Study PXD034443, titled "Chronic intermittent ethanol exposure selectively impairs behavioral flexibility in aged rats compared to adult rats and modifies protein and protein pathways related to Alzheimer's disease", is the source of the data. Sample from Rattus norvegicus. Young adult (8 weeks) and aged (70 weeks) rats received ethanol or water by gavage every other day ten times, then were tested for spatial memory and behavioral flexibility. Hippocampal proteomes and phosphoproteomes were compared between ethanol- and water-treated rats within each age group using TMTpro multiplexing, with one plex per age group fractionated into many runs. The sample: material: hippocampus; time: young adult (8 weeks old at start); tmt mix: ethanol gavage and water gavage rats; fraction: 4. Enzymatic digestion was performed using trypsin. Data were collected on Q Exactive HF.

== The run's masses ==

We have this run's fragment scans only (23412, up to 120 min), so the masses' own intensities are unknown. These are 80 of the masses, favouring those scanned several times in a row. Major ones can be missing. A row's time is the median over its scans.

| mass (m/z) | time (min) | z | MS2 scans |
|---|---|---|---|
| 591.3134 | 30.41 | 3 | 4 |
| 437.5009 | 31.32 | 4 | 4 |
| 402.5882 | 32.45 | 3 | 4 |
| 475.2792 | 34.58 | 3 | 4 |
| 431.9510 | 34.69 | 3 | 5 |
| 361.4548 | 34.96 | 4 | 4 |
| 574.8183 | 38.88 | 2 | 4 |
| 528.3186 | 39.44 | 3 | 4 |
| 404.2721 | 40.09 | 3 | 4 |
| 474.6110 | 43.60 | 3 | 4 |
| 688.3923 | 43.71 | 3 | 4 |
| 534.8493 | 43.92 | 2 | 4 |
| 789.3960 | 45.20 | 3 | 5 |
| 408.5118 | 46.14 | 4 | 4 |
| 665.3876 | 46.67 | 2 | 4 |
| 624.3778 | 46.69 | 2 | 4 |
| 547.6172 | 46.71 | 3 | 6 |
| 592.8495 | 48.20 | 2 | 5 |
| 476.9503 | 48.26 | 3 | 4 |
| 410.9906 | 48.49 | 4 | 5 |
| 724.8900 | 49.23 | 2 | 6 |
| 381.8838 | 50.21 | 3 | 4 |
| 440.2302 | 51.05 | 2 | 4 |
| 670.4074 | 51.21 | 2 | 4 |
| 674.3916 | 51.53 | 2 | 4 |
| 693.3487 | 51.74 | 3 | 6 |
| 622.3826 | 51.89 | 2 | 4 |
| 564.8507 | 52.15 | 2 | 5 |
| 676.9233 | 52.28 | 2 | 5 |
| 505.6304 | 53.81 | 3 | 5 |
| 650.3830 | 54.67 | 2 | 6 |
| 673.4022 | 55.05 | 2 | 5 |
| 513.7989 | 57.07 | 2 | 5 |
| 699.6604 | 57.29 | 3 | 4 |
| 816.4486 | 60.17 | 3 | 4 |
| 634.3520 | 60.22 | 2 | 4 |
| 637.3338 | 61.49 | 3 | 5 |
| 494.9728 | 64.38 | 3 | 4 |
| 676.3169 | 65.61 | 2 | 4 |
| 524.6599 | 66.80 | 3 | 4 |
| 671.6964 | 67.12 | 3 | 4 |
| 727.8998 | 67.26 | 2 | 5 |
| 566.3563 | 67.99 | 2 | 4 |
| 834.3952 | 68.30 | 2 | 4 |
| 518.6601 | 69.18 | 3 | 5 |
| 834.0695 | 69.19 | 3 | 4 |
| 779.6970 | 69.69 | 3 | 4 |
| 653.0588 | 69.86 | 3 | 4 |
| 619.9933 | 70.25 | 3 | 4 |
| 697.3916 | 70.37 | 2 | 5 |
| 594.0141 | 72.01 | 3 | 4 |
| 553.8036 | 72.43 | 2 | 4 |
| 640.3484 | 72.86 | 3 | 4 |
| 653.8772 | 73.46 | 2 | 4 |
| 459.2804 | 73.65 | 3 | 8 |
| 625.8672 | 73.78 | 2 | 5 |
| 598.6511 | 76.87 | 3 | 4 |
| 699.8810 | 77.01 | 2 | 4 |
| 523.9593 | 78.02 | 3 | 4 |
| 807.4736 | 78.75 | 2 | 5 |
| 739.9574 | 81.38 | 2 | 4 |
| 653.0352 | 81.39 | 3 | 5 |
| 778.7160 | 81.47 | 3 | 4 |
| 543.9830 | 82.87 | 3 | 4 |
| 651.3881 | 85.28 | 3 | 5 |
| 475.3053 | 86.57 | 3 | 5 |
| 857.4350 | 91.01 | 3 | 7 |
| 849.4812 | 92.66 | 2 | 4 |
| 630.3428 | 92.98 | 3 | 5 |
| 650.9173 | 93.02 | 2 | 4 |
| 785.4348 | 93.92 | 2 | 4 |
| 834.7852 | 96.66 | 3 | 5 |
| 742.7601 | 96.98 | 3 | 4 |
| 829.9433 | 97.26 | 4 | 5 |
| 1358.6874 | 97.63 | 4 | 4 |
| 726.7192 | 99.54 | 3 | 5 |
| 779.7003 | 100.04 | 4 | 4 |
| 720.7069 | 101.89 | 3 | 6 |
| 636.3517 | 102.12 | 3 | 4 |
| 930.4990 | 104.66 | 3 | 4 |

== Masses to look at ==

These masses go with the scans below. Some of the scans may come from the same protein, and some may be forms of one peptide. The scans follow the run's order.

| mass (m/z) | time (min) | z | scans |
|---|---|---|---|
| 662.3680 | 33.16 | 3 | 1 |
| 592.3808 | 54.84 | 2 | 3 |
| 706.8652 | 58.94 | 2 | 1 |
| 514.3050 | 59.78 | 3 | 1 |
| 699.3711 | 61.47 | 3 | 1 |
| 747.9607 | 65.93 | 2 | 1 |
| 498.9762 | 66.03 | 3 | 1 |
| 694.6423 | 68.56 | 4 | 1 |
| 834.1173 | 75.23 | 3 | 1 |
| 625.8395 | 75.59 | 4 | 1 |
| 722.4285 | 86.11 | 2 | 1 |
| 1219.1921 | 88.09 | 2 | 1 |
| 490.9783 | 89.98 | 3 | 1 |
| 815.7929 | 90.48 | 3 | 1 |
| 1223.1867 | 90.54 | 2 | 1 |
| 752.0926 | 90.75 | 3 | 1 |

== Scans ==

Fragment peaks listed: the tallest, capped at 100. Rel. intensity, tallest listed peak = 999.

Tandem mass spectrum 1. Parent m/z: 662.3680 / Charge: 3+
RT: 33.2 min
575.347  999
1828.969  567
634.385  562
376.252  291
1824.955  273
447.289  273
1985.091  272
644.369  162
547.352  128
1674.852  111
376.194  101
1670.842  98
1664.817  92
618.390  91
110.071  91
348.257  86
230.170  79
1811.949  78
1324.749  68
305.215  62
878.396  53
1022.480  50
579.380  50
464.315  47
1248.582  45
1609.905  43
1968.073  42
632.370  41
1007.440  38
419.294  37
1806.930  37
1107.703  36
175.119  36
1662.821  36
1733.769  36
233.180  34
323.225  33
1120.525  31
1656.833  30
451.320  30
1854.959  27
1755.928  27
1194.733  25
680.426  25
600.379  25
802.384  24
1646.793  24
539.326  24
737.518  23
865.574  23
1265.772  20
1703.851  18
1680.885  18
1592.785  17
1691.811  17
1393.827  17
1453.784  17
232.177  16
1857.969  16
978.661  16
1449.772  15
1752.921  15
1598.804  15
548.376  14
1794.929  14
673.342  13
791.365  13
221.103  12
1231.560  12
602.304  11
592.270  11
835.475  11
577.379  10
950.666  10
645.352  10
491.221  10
Top hit: [TMTpro]-K[TMTpro]QLESAQTDSNR
Match confidence: 0.90
Fragment annotation: 175.119 = y1, 305.215 = whole tag, 376.194 = y3, 491.221 = y4, 592.270 = y5, 737.518 = b1, 791.365 = y7, 865.574 = b2, 878.396 = y8, 950.666 = a3, 978.661 = b3, 1007.440 = y9, 1107.703 = b4, 1120.525 = y10, 1194.733 = b5, 1231.560 = y11-NH3, 1248.582 = y11, 1265.772 = b6, 1393.827 = b7, 1609.905 = b9, 1985.091 = parent

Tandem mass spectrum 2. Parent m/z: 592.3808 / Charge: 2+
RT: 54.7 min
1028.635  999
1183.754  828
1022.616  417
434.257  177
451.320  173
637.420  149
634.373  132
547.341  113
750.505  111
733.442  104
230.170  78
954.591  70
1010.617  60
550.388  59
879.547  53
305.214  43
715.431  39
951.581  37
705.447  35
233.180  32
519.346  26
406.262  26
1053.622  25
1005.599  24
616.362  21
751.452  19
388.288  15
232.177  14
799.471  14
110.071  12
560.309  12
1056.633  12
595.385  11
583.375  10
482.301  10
Top hit: unidentified

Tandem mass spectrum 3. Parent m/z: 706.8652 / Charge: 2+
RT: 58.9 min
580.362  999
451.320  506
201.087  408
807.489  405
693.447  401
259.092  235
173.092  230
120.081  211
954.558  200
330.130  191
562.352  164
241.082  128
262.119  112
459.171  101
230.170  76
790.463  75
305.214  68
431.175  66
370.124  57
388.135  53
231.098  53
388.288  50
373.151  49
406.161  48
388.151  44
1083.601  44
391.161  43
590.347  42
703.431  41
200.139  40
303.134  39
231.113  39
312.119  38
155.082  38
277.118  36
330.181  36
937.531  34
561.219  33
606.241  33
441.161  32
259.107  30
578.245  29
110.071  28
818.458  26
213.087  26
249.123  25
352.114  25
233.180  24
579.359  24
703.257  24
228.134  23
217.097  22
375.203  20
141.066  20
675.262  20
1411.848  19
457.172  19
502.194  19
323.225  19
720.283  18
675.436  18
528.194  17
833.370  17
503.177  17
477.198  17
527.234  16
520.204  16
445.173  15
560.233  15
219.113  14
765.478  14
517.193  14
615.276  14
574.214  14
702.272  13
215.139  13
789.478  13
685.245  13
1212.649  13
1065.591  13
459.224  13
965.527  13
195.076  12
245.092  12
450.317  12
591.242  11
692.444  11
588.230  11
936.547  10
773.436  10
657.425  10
Top hit: AEEEFNIEK[TMTpro]
Match confidence: 0.99
Fragment annotation: 120.081 = Imm-F, 173.092 = a2, 200.139 = internal NI-CO, 201.087 = b2, 228.134 = internal NI, 231.098 = internal EE-CO, 241.082 = internal EE-H2O, 249.123 = internal EF-CO, 259.092 = internal EE, 259.107 = internal EF-H2O, 262.119 = internal FN, 277.118 = internal EF, 305.214 = whole tag, 312.119 = b3-H2O, 330.130 = b3, 370.124 = internal EEE-H2O, 373.151 = internal EFN-H2O, 375.203 = internal FNI, 388.135 = internal EEE, 388.151 = internal EEF-H2O, 391.161 = internal EFN, 406.161 = internal EEF, 431.175 = a4, 441.161 = b4-H2O, 451.320 = y1, 459.171 = b4, 520.204 = internal EEFN, 562.352 = y2-H2O, 578.245 = a5, 580.362 = y2, 588.230 = b5-H2O, 606.241 = b5, 675.436 = y3-H2O, 693.447 = y3, 702.272 = b6-H2O, 703.257 = b6-NH3, 720.283 = b6, 789.478 = y4-H2O, 790.463 = y4-NH3, 807.489 = y4, 833.370 = b7, 936.547 = y5-H2O, 937.531 = y5-NH3, 954.558 = y5, 1065.591 = y6-H2O, 1083.601 = y6, 1212.649 = y7

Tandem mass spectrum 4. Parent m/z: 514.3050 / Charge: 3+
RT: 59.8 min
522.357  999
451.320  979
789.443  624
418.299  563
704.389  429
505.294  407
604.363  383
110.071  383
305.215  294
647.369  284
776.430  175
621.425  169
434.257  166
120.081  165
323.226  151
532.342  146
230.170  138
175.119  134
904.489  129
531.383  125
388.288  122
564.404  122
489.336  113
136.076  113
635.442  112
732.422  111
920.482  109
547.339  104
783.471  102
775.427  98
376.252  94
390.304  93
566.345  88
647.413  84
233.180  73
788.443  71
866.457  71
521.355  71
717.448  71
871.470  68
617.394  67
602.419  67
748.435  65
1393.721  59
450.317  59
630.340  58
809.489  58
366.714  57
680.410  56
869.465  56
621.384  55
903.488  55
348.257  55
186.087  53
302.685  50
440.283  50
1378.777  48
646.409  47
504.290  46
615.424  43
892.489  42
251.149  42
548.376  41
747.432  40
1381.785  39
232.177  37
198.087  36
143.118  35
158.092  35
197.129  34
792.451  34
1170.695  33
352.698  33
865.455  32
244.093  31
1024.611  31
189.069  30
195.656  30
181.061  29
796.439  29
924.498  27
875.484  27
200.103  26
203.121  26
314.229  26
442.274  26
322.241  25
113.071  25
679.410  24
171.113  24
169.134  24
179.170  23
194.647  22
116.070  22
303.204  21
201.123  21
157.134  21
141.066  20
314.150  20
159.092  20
Top hit: [TMTpro]-EAVQGMVAK[TMTpro]
Match confidence: 0.99
Fragment annotation: 305.215 = whole tag, 434.257 = b1, 451.320 = y1, 505.294 = b2, 522.357 = y2, 604.363 = b3, 621.425 = y3, 732.422 = b4, 789.443 = b5, 809.489 = y5, 892.489 = a6, 920.482 = b6

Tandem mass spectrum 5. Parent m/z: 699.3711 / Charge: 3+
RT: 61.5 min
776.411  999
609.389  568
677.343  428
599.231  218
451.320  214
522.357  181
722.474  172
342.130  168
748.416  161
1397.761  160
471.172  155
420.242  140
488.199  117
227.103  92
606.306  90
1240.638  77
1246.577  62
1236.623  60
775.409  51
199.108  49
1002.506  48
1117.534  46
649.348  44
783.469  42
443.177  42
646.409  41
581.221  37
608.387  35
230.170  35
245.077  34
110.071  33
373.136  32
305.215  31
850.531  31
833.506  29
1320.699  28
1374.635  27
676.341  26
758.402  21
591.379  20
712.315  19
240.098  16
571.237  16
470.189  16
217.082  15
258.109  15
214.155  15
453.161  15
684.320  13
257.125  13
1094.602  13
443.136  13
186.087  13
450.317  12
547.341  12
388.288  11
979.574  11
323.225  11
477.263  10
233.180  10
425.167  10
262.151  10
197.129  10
Top hit: [TMTpro]-N[Deamidated]GEAVPEDEQISAK[TMTpro]
Match confidence: 0.99
Fragment annotation: 197.129 = internal VP, 199.108 = internal PE-CO, 217.082 = internal ED-CO, 227.103 = internal PE, 240.098 = internal EQ-H2O, 245.077 = internal ED, 258.109 = internal EQ, 305.215 = whole tag, 342.130 = internal PED, 373.136 = internal DEQ, 420.242 = b1, 451.320 = y1, 471.172 = internal PEDE, 477.263 = b2, 522.357 = y2, 591.379 = y3-H2O, 599.231 = internal PEDEQ, 606.306 = b3, 609.389 = y3, 649.348 = a4, 677.343 = b4, 712.315 = internal PEDEQI, 722.474 = y4, 748.416 = a5, 758.402 = b5-H2O, 776.411 = b5, 833.506 = y5-NH3, 850.531 = y5, 979.574 = y6, 1002.506 = b7, 1094.602 = y7, 1117.534 = b8, 1246.577 = b9, 1320.699 = y9, 1374.635 = b10

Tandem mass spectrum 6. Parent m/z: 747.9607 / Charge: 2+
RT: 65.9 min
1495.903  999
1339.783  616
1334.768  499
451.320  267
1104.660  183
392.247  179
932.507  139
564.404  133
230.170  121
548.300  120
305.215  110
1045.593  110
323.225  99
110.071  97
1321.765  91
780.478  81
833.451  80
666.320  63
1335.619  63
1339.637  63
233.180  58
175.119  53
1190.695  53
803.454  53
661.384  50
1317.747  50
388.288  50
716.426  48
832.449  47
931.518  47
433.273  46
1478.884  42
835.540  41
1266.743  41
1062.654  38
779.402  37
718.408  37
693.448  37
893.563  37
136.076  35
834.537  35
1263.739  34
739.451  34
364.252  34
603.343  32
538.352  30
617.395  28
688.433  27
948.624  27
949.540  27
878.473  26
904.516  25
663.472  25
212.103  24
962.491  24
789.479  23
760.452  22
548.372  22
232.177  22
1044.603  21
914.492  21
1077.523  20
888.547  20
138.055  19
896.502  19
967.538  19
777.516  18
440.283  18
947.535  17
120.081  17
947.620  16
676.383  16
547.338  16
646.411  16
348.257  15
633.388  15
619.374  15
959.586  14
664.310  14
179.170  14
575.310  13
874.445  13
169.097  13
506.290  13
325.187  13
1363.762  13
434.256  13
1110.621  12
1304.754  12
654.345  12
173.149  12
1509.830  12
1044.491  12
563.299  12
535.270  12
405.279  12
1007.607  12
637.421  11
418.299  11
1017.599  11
Top hit: [TMTpro]-QDIGNVIK[TMTpro]
Match confidence: 0.99
Fragment annotation: 305.215 = whole tag, 405.279 = a1, 433.273 = b1, 451.320 = y1, 548.300 = b2, 564.404 = y2, 633.388 = a3, 661.384 = b3, 663.472 = y3, 718.408 = b4, 739.451 = parent-NH3(2+), 777.516 = y4, 832.449 = b5, 834.537 = y5, 914.492 = b6-NH3, 931.518 = b6, 947.620 = y6, 1044.603 = b7, 1062.654 = y7

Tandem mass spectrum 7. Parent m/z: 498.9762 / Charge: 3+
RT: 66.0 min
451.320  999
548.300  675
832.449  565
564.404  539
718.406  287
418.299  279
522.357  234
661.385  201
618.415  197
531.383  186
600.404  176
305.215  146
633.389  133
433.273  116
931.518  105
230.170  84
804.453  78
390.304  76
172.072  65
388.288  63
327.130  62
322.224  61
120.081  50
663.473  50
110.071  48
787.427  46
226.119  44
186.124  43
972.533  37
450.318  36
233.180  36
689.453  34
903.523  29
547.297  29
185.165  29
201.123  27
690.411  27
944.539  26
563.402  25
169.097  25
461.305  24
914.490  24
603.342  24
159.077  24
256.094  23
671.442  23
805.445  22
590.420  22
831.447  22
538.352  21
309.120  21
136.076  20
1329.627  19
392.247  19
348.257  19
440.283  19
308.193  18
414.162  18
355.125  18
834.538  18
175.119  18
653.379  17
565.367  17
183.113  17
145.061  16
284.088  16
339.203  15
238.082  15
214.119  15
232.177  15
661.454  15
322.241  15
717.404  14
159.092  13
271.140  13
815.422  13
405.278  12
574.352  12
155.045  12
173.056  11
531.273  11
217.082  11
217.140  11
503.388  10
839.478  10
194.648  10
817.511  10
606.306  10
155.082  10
Same neutral mass as scan 6, at another charge and at about the same time. Shared peaks include scan 6's b3, b4, b5, b6, y1, y2, y3 and y5.
Top hit: [TMTpro]-QDIGNVIK[TMTpro]
Match confidence: 0.99
Fragment annotation: 172.072 = internal GN, 186.124 = internal NV-CO, 214.119 = internal NV, 271.140 = internal GNV, 305.215 = whole tag, 405.278 = a1, 433.273 = b1, 451.320 = y1, 531.273 = b2-NH3, 548.300 = b2, 564.404 = y2, 633.389 = a3, 661.385 = b3, 663.473 = y3, 690.411 = a4, 718.406 = b4, 804.453 = a5, 815.422 = b5-NH3, 817.511 = y5-NH3, 832.449 = b5, 834.538 = y5, 903.523 = a6, 914.490 = b6-NH3, 931.518 = b6

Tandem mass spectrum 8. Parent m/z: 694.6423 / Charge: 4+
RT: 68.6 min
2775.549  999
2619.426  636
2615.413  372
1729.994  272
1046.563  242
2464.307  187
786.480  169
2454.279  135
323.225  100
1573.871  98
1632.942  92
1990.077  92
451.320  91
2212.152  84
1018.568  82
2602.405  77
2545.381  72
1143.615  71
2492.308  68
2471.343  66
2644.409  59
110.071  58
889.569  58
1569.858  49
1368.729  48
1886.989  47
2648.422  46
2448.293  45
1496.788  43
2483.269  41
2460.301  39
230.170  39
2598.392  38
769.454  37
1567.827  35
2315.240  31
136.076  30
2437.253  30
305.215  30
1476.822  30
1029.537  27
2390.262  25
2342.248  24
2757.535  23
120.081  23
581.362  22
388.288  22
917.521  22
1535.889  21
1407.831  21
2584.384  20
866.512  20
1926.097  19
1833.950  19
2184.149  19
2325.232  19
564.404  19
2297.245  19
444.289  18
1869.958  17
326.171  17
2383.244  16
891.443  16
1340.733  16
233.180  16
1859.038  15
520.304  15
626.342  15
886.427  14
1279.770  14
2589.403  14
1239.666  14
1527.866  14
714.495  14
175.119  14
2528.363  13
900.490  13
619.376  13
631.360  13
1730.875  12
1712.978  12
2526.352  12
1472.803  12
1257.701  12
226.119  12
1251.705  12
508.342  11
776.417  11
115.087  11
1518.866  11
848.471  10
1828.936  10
Top hit: [TMTpro]-RPLDMEPPQQAYRPVELK[TMTpro]
Match confidence: 0.99
Fragment annotation: 136.076 = Imm-Y, 305.215 = whole tag, 326.171 = internal PLD, 451.320 = y1, 564.404 = y2, 769.454 = b4-NH3, 786.480 = b4, 889.569 = y5, 900.490 = b5-NH3, 917.521 = b5, 1018.568 = a6, 1029.537 = b6-NH3, 1046.563 = b6, 1143.615 = b7, 1279.770 = y8, 1340.733 = a9, 1368.729 = b9, 1407.831 = y9, 1496.788 = b10, 1518.866 = y10-NH3, 1535.889 = y10, 1567.827 = b11, 1632.942 = y11, 1712.978 = y12-NH3, 1729.994 = y12, 1730.875 = b12, 1859.038 = y13, 1869.958 = b13-NH3, 1886.989 = b13, 1990.077 = y14, 2184.149 = a16, 2212.152 = b16, 2297.245 = y17-H2O, 2315.240 = y17, 2325.232 = b17, 2775.549 = parent

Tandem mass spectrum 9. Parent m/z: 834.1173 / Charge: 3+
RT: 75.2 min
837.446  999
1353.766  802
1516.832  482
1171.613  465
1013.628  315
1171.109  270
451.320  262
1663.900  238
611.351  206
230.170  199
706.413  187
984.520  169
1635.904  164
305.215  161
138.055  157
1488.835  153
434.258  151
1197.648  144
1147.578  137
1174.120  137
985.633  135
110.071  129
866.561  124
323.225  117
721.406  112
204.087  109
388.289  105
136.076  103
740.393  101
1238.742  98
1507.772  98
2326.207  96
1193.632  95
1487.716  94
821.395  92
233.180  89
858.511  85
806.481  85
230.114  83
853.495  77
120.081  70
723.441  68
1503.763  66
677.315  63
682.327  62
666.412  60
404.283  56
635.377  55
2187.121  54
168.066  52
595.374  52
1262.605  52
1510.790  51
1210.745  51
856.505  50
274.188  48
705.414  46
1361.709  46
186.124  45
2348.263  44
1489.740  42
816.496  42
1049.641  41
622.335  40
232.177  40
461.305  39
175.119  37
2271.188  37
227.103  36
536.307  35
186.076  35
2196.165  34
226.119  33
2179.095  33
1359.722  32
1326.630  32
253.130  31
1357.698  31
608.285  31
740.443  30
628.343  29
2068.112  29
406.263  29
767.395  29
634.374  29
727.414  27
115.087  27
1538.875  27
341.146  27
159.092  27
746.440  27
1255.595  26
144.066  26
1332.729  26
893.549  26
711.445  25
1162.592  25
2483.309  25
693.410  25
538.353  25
Top hit: [TMTpro]-EK[TMTpro]FPQDYFPEC[Carbamidomethyl]K[TMTpro]
Match confidence: 0.99
Fragment annotation: 120.081 = Imm-F, 136.076 = Imm-Y, 226.119 = internal PQ, 227.103 = internal PE, 305.215 = whole tag, 341.146 = internal PQD, 406.263 = a1, 434.258 = b1, 451.320 = y1, 611.351 = y2, 740.393 = y3, 837.446 = y4, 866.561 = b2, 984.520 = y5, 985.633 = a3, 1013.628 = b3, 1147.578 = y6, 1210.745 = a5, 1238.742 = b5, 1262.605 = y7, 1353.766 = b6, 1487.716 = y9, 1488.835 = a7, 1516.832 = b7, 1635.904 = a8, 1663.900 = b8

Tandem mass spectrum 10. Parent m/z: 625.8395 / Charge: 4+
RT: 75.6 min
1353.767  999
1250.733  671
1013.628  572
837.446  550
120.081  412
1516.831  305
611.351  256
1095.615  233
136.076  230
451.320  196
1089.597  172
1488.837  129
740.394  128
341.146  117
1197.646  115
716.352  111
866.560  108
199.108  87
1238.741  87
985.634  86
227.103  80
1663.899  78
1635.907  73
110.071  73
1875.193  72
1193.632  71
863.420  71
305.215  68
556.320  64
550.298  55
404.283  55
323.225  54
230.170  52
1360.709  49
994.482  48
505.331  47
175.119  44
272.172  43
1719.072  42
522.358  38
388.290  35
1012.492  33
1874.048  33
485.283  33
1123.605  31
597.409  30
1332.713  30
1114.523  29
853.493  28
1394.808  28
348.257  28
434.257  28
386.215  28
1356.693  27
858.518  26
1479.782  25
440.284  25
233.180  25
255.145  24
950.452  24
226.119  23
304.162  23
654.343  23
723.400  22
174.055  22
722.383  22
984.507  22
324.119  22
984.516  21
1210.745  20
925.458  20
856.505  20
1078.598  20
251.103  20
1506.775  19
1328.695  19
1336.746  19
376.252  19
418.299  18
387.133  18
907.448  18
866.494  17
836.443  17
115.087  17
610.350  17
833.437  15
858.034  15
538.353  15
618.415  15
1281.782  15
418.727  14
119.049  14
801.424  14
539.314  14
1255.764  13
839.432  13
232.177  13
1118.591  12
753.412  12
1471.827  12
The same neutral mass as scan 9, in a different charge state and at about the same time. Shared peaks include scan 9's b6, b7, b8, y1, y2, y3, y4 and y5.
Top hit: [TMTpro]-EK[TMTpro]FPQDYFPEC[Carbamidomethyl]K[TMTpro]
Match confidence: 0.99
Fragment annotation: 120.081 = Imm-F, 136.076 = Imm-Y, 199.108 = internal PE-CO, 226.119 = internal PQ, 227.103 = internal PE, 305.215 = whole tag, 341.146 = internal PQD, 387.133 = internal PEC[Carbamidomethyl], 434.257 = b1, 451.320 = y1, 611.351 = y2, 722.383 = y3-H2O, 740.394 = y3, 837.446 = y4, 866.560 = b2, 984.516 = y5, 985.634 = a3, 1013.628 = b3, 1210.745 = a5, 1238.741 = b5, 1336.746 = b6-NH3, 1353.767 = b6, 1488.837 = a7, 1516.831 = b7, 1635.907 = a8, 1663.899 = b8
Further peaks fit a co-eluting peptide: [TMTpro]-YADVIIPR (2+, m/z 625.88): 175.119 = y1, 272.172 = y2, 539.314 = b2, 597.409 = y5, 654.343 = b3, 753.412 = b4, 866.494 = b5

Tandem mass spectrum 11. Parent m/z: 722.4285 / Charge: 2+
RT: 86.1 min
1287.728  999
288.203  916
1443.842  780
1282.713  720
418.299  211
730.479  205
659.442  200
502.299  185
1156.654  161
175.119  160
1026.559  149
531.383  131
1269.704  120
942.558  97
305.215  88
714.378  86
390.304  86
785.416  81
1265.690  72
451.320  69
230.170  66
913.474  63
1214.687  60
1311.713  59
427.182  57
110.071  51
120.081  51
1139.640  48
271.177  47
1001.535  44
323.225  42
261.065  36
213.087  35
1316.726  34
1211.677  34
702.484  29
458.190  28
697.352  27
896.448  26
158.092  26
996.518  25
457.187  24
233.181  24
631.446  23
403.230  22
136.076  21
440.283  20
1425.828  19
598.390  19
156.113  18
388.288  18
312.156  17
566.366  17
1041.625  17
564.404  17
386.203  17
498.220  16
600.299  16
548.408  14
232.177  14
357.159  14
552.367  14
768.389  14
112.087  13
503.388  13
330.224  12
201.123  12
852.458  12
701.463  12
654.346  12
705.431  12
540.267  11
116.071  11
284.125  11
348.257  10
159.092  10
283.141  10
Top hit: [TMTpro]-LLQAPDVDLR
Match confidence: 0.99
Fragment annotation: 112.087 = Imm-R-NH3, 158.092 = y1-NH3, 175.119 = y1, 213.087 = internal PD, 271.177 = y2-NH3, 284.125 = internal APD, 288.203 = y2, 305.215 = whole tag, 312.156 = internal PDV, 386.203 = y3-NH3, 390.304 = a1, 403.230 = y3, 418.299 = b1, 427.182 = internal PDVD, 502.299 = y4, 503.388 = a2, 531.383 = b2, 540.267 = internal PDVDL, 600.299 = y5-NH3, 631.446 = a3, 659.442 = b3, 697.352 = y6-NH3, 702.484 = a4, 714.378 = y6, 730.479 = b4, 768.389 = y7-NH3, 785.416 = y7, 896.448 = y8-NH3, 913.474 = y8, 942.558 = b6, 1026.559 = y9, 1041.625 = b7, 1156.654 = b8, 1443.842 = parent

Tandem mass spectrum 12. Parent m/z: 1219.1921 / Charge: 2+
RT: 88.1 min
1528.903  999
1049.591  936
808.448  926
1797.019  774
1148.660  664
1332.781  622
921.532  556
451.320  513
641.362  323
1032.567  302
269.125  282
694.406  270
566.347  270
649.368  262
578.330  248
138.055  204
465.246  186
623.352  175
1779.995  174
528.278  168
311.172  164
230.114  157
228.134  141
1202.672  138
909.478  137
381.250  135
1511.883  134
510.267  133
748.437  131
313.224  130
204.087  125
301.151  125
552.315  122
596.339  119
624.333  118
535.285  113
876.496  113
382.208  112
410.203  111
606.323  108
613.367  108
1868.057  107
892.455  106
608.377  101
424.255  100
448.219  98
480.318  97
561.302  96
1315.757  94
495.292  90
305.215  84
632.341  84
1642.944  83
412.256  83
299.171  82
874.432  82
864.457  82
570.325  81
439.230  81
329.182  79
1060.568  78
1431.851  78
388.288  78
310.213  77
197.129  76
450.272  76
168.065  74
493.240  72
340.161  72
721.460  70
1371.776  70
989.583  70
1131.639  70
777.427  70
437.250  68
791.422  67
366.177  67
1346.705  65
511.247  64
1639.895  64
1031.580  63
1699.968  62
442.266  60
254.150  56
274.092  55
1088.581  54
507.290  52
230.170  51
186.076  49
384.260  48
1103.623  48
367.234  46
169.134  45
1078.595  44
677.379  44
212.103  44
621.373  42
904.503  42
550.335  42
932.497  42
Top hit: LGGLTQAPGNPVLAVQINQDK[TMTpro]
Match confidence: 0.95
Fragment annotation: 169.134 = internal PV-CO, 197.129 = internal PV, 212.103 = internal NP, 228.134 = b3, 230.114 = internal TQ, 269.125 = internal PGN, 299.171 = internal AVQ, 301.151 = internal TQA, 305.215 = whole tag, 310.213 = internal PVL, 311.172 = internal NPV, 329.182 = internal GGLT, 340.161 = internal APGN, 366.177 = internal PGNP, 381.250 = internal PVLA, 412.256 = internal LAVQ, 424.255 = b5-H2O, 442.266 = b5, 451.320 = y1, 465.246 = internal PGNPV, 480.318 = internal PVLAV, 552.315 = b6-H2O, 566.347 = y2, 570.325 = b6, 578.330 = internal PGNPVL, 608.377 = internal PVLAVQ, 613.367 = a7, 623.352 = b7-H2O, 624.333 = b7-NH3, 641.362 = b7, 677.379 = y3-NH3, 694.406 = y3, 777.427 = b9-H2O, 791.422 = y4-NH3, 808.448 = y4, 892.455 = b10-NH3, 904.503 = y5-NH3, 909.478 = b10, 921.532 = y5, 1031.580 = y6-H2O, 1032.567 = y6-NH3, 1049.591 = y6, 1088.581 = b12-NH3, 1131.639 = y7-NH3, 1148.660 = y7, 1202.672 = y8-NH3, 1315.757 = y9-NH3, 1332.781 = y9, 1431.851 = y10, 1511.883 = y11-NH3, 1528.903 = y11, 1642.944 = y12, 1699.968 = y13, 1779.995 = y14-NH3, 1797.019 = y14, 1868.057 = y15

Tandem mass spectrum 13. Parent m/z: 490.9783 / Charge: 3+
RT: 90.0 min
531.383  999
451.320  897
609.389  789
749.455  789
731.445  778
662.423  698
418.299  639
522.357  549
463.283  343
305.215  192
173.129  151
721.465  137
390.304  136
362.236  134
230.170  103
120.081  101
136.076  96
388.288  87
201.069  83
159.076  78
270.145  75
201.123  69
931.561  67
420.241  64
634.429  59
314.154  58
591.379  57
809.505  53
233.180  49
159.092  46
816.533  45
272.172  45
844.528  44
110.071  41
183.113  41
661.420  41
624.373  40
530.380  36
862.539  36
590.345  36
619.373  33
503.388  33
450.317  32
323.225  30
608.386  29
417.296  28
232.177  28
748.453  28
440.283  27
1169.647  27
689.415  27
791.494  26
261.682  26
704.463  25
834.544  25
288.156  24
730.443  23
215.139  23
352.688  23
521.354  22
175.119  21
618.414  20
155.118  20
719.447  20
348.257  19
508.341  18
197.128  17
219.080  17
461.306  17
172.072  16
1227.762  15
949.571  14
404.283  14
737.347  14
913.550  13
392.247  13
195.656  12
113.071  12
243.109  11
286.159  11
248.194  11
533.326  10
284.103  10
Top hit: [TMTpro]-ILMSLSAK[TMTpro]
Match confidence: 0.99
Fragment annotation: 159.076 = internal SA, 173.129 = internal SL-CO, 183.113 = internal SL-H2O, 201.069 = internal MS-H2O, 201.123 = internal SL, 219.080 = internal MS, 261.682 = y2(2+), 270.145 = internal SLS-H2O, 288.156 = internal SLS, 305.215 = whole tag, 390.304 = a1, 418.299 = b1, 451.320 = y1, 503.388 = a2, 522.357 = y2, 531.383 = b2, 591.379 = y3-H2O, 609.389 = y3, 634.429 = a3, 662.423 = b3, 704.463 = y4-H2O, 721.465 = a4, 731.445 = b4-H2O, 749.455 = b4, 791.494 = y5-H2O, 809.505 = y5, 834.544 = a5, 844.528 = b5-H2O, 862.539 = b5, 931.561 = b6-H2O, 949.571 = b6

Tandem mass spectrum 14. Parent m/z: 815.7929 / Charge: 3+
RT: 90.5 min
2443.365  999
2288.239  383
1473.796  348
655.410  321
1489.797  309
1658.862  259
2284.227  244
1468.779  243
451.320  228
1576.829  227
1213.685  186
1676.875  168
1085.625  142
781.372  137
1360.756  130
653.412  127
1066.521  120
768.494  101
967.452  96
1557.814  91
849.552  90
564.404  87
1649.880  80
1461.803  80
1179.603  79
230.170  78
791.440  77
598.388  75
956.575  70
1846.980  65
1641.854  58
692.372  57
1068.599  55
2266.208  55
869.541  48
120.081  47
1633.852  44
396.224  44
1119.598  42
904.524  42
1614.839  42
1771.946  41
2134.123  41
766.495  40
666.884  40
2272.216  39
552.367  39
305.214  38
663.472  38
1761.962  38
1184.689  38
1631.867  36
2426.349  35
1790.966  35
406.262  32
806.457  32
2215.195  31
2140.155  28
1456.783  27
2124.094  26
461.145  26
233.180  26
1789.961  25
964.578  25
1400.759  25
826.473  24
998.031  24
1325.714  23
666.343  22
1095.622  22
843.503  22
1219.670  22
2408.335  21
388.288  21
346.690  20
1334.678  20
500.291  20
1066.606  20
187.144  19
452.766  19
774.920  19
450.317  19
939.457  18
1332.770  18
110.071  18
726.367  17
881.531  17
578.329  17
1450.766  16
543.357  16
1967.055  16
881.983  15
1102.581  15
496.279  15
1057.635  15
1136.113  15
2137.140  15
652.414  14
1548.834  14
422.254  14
Top hit: [TMTpro]-VRPGELEQFESTIGFK[TMTpro]
Match confidence: 0.99
Fragment annotation: 120.081 = Imm-F, 305.214 = whole tag, 422.254 = b5(2+), 451.320 = y1, 543.357 = b2-NH3, 598.388 = y2, 655.410 = y3, 768.494 = y4, 826.473 = b5-NH3, 843.503 = b5, 869.541 = y5, 998.031 = b15(2+), 1057.635 = a7, 1068.599 = b7-NH3, 1085.625 = b7, 1213.685 = b8, 1360.756 = b9, 1461.803 = a10, 1489.797 = b10, 1548.834 = a11, 1576.829 = b11, 1790.966 = b13

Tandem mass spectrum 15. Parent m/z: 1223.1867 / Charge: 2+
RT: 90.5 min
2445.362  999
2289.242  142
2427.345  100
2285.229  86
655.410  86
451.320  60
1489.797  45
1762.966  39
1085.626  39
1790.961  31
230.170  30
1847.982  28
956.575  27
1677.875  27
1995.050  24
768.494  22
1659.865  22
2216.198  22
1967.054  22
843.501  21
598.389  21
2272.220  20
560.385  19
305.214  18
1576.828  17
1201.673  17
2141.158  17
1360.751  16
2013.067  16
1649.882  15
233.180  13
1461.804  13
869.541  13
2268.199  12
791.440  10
The same neutral mass as scan 14, in a different charge state and at about the same time. Shared peaks include that scan's b10, b11, b13, y1, y2, y3, y4 and y5.
Top hit: [TMTpro]-VRPGELEQFESTIGFK[TMTpro]
Match confidence: 0.99
Fragment annotation: 305.214 = whole tag, 451.320 = y1, 560.385 = b2, 598.389 = y2, 655.410 = y3, 768.494 = y4, 843.501 = b5, 869.541 = y5, 956.575 = b6, 1085.626 = b7, 1360.751 = b9, 1461.804 = a10, 1489.797 = b10, 1576.828 = b11, 1649.882 = a12, 1659.865 = b12-H2O, 1677.875 = b12, 1762.966 = a13, 1790.961 = b13, 1847.982 = b14, 1967.054 = a15, 1995.050 = b15, 2445.362 = parent

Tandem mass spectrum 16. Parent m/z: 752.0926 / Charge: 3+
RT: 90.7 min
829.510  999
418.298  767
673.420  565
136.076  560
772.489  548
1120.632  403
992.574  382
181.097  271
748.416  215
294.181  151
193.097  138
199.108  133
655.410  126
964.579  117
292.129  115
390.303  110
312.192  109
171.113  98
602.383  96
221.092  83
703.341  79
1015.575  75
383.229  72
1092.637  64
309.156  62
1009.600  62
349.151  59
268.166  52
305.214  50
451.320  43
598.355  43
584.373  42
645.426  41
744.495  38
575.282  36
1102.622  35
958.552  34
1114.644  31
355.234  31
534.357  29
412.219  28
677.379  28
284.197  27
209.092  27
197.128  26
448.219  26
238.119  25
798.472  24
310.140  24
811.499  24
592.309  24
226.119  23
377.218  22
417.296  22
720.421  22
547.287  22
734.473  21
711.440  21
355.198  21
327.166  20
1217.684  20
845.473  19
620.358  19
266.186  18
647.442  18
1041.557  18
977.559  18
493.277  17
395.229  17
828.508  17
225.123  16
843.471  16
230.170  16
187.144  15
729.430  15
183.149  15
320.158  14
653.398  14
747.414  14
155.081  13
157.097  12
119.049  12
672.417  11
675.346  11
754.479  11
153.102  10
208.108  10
Top hit: [TMTpro]-SLDGAPIGVVDQSLM[Oxidation]K[TMTpro]
Match confidence: 0.90
Fragment annotation: 305.214 = whole tag, 451.320 = y1, 534.357 = y2-CH4SO, 598.355 = y2, 620.358 = b3, 647.442 = y3-CH4SO, 677.379 = b4, 711.440 = y3, 720.421 = a5, 734.473 = y4-CH4SO, 748.416 = b5, 798.472 = y4, 845.473 = b6, 958.552 = b7, 977.559 = y6-CH4SO, 1015.575 = b8, 1041.557 = y6, 1114.644 = b9

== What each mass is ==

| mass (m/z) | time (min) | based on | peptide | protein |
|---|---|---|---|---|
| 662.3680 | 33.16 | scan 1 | [TMTpro]-K[TMTpro]QLESAQTDSNR | Kif5c |
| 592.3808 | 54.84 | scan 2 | unassigned | - |
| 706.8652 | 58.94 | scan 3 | AEEEFNIEK[TMTpro] | Atp6v1e1 |
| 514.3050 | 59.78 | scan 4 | [TMTpro]-EAVQGMVAK[TMTpro] | Cacna2d2 |
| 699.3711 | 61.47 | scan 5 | [TMTpro]-N[Deamidated]GEAVPEDEQISAK[TMTpro] | Kif5c |
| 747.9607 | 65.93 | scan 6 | [TMTpro]-QDIGNVIK[TMTpro] | Sorcs3 |
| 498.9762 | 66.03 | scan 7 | [TMTpro]-QDIGNVIK[TMTpro] | Sorcs3 |
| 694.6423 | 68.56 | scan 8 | [TMTpro]-RPLDMEPPQQAYRPVELK[TMTpro] | Hnrnpul1 |
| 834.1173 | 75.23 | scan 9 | [TMTpro]-EK[TMTpro]FPQDYFPEC[Carbamidomethyl]K[TMTpro] | Inpp5a |
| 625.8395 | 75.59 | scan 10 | [TMTpro]-EK[TMTpro]FPQDYFPEC[Carbamidomethyl]K[TMTpro] | Inpp5a |
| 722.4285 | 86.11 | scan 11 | [TMTpro]-LLQAPDVDLR | Sorcs3 |
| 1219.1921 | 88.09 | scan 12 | LGGLTQAPGNPVLAVQINQDK[TMTpro] | U2af2 |
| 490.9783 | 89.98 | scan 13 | [TMTpro]-ILMSLSAK[TMTpro] | Inpp5a |
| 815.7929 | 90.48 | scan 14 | [TMTpro]-VRPGELEQFESTIGFK[TMTpro] | Epb41l2 |
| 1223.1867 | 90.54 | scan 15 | [TMTpro]-VRPGELEQFESTIGFK[TMTpro] | Epb41l2 |
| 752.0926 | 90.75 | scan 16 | [TMTpro]-SLDGAPIGVVDQSLM[Oxidation]K[TMTpro] | Epb41l2 |

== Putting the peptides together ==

- Scans 1 and 5: 2 peptides of Kinesin heavy chain isoform 5C (Kif5c, P56536). These scans cover residues 372-385 and 605-616 of its 955 residues.
- Scans 6, 7 and 11: 2 peptides of VPS10 domain-containing receptor SorCS3 (Sorcs3, D4A2I9). These scans cover residues 523-532 and 1020-1027 of its 1219 residues.
- Scans 9, 10 and 13: 2 peptides of Inositol polyphosphate-5-phosphatase A (Inpp5a, D3ZZX1). These scans cover residues 149-160 and 351-358 of its 412 residues.
- Scans 14, 15 and 16: 2 peptides of Erythrocyte membrane protein band 4.1-like 2 (Epb41l2, A0A0G2K162). These scans cover residues 454-469 and 545-560 of its 1048 residues.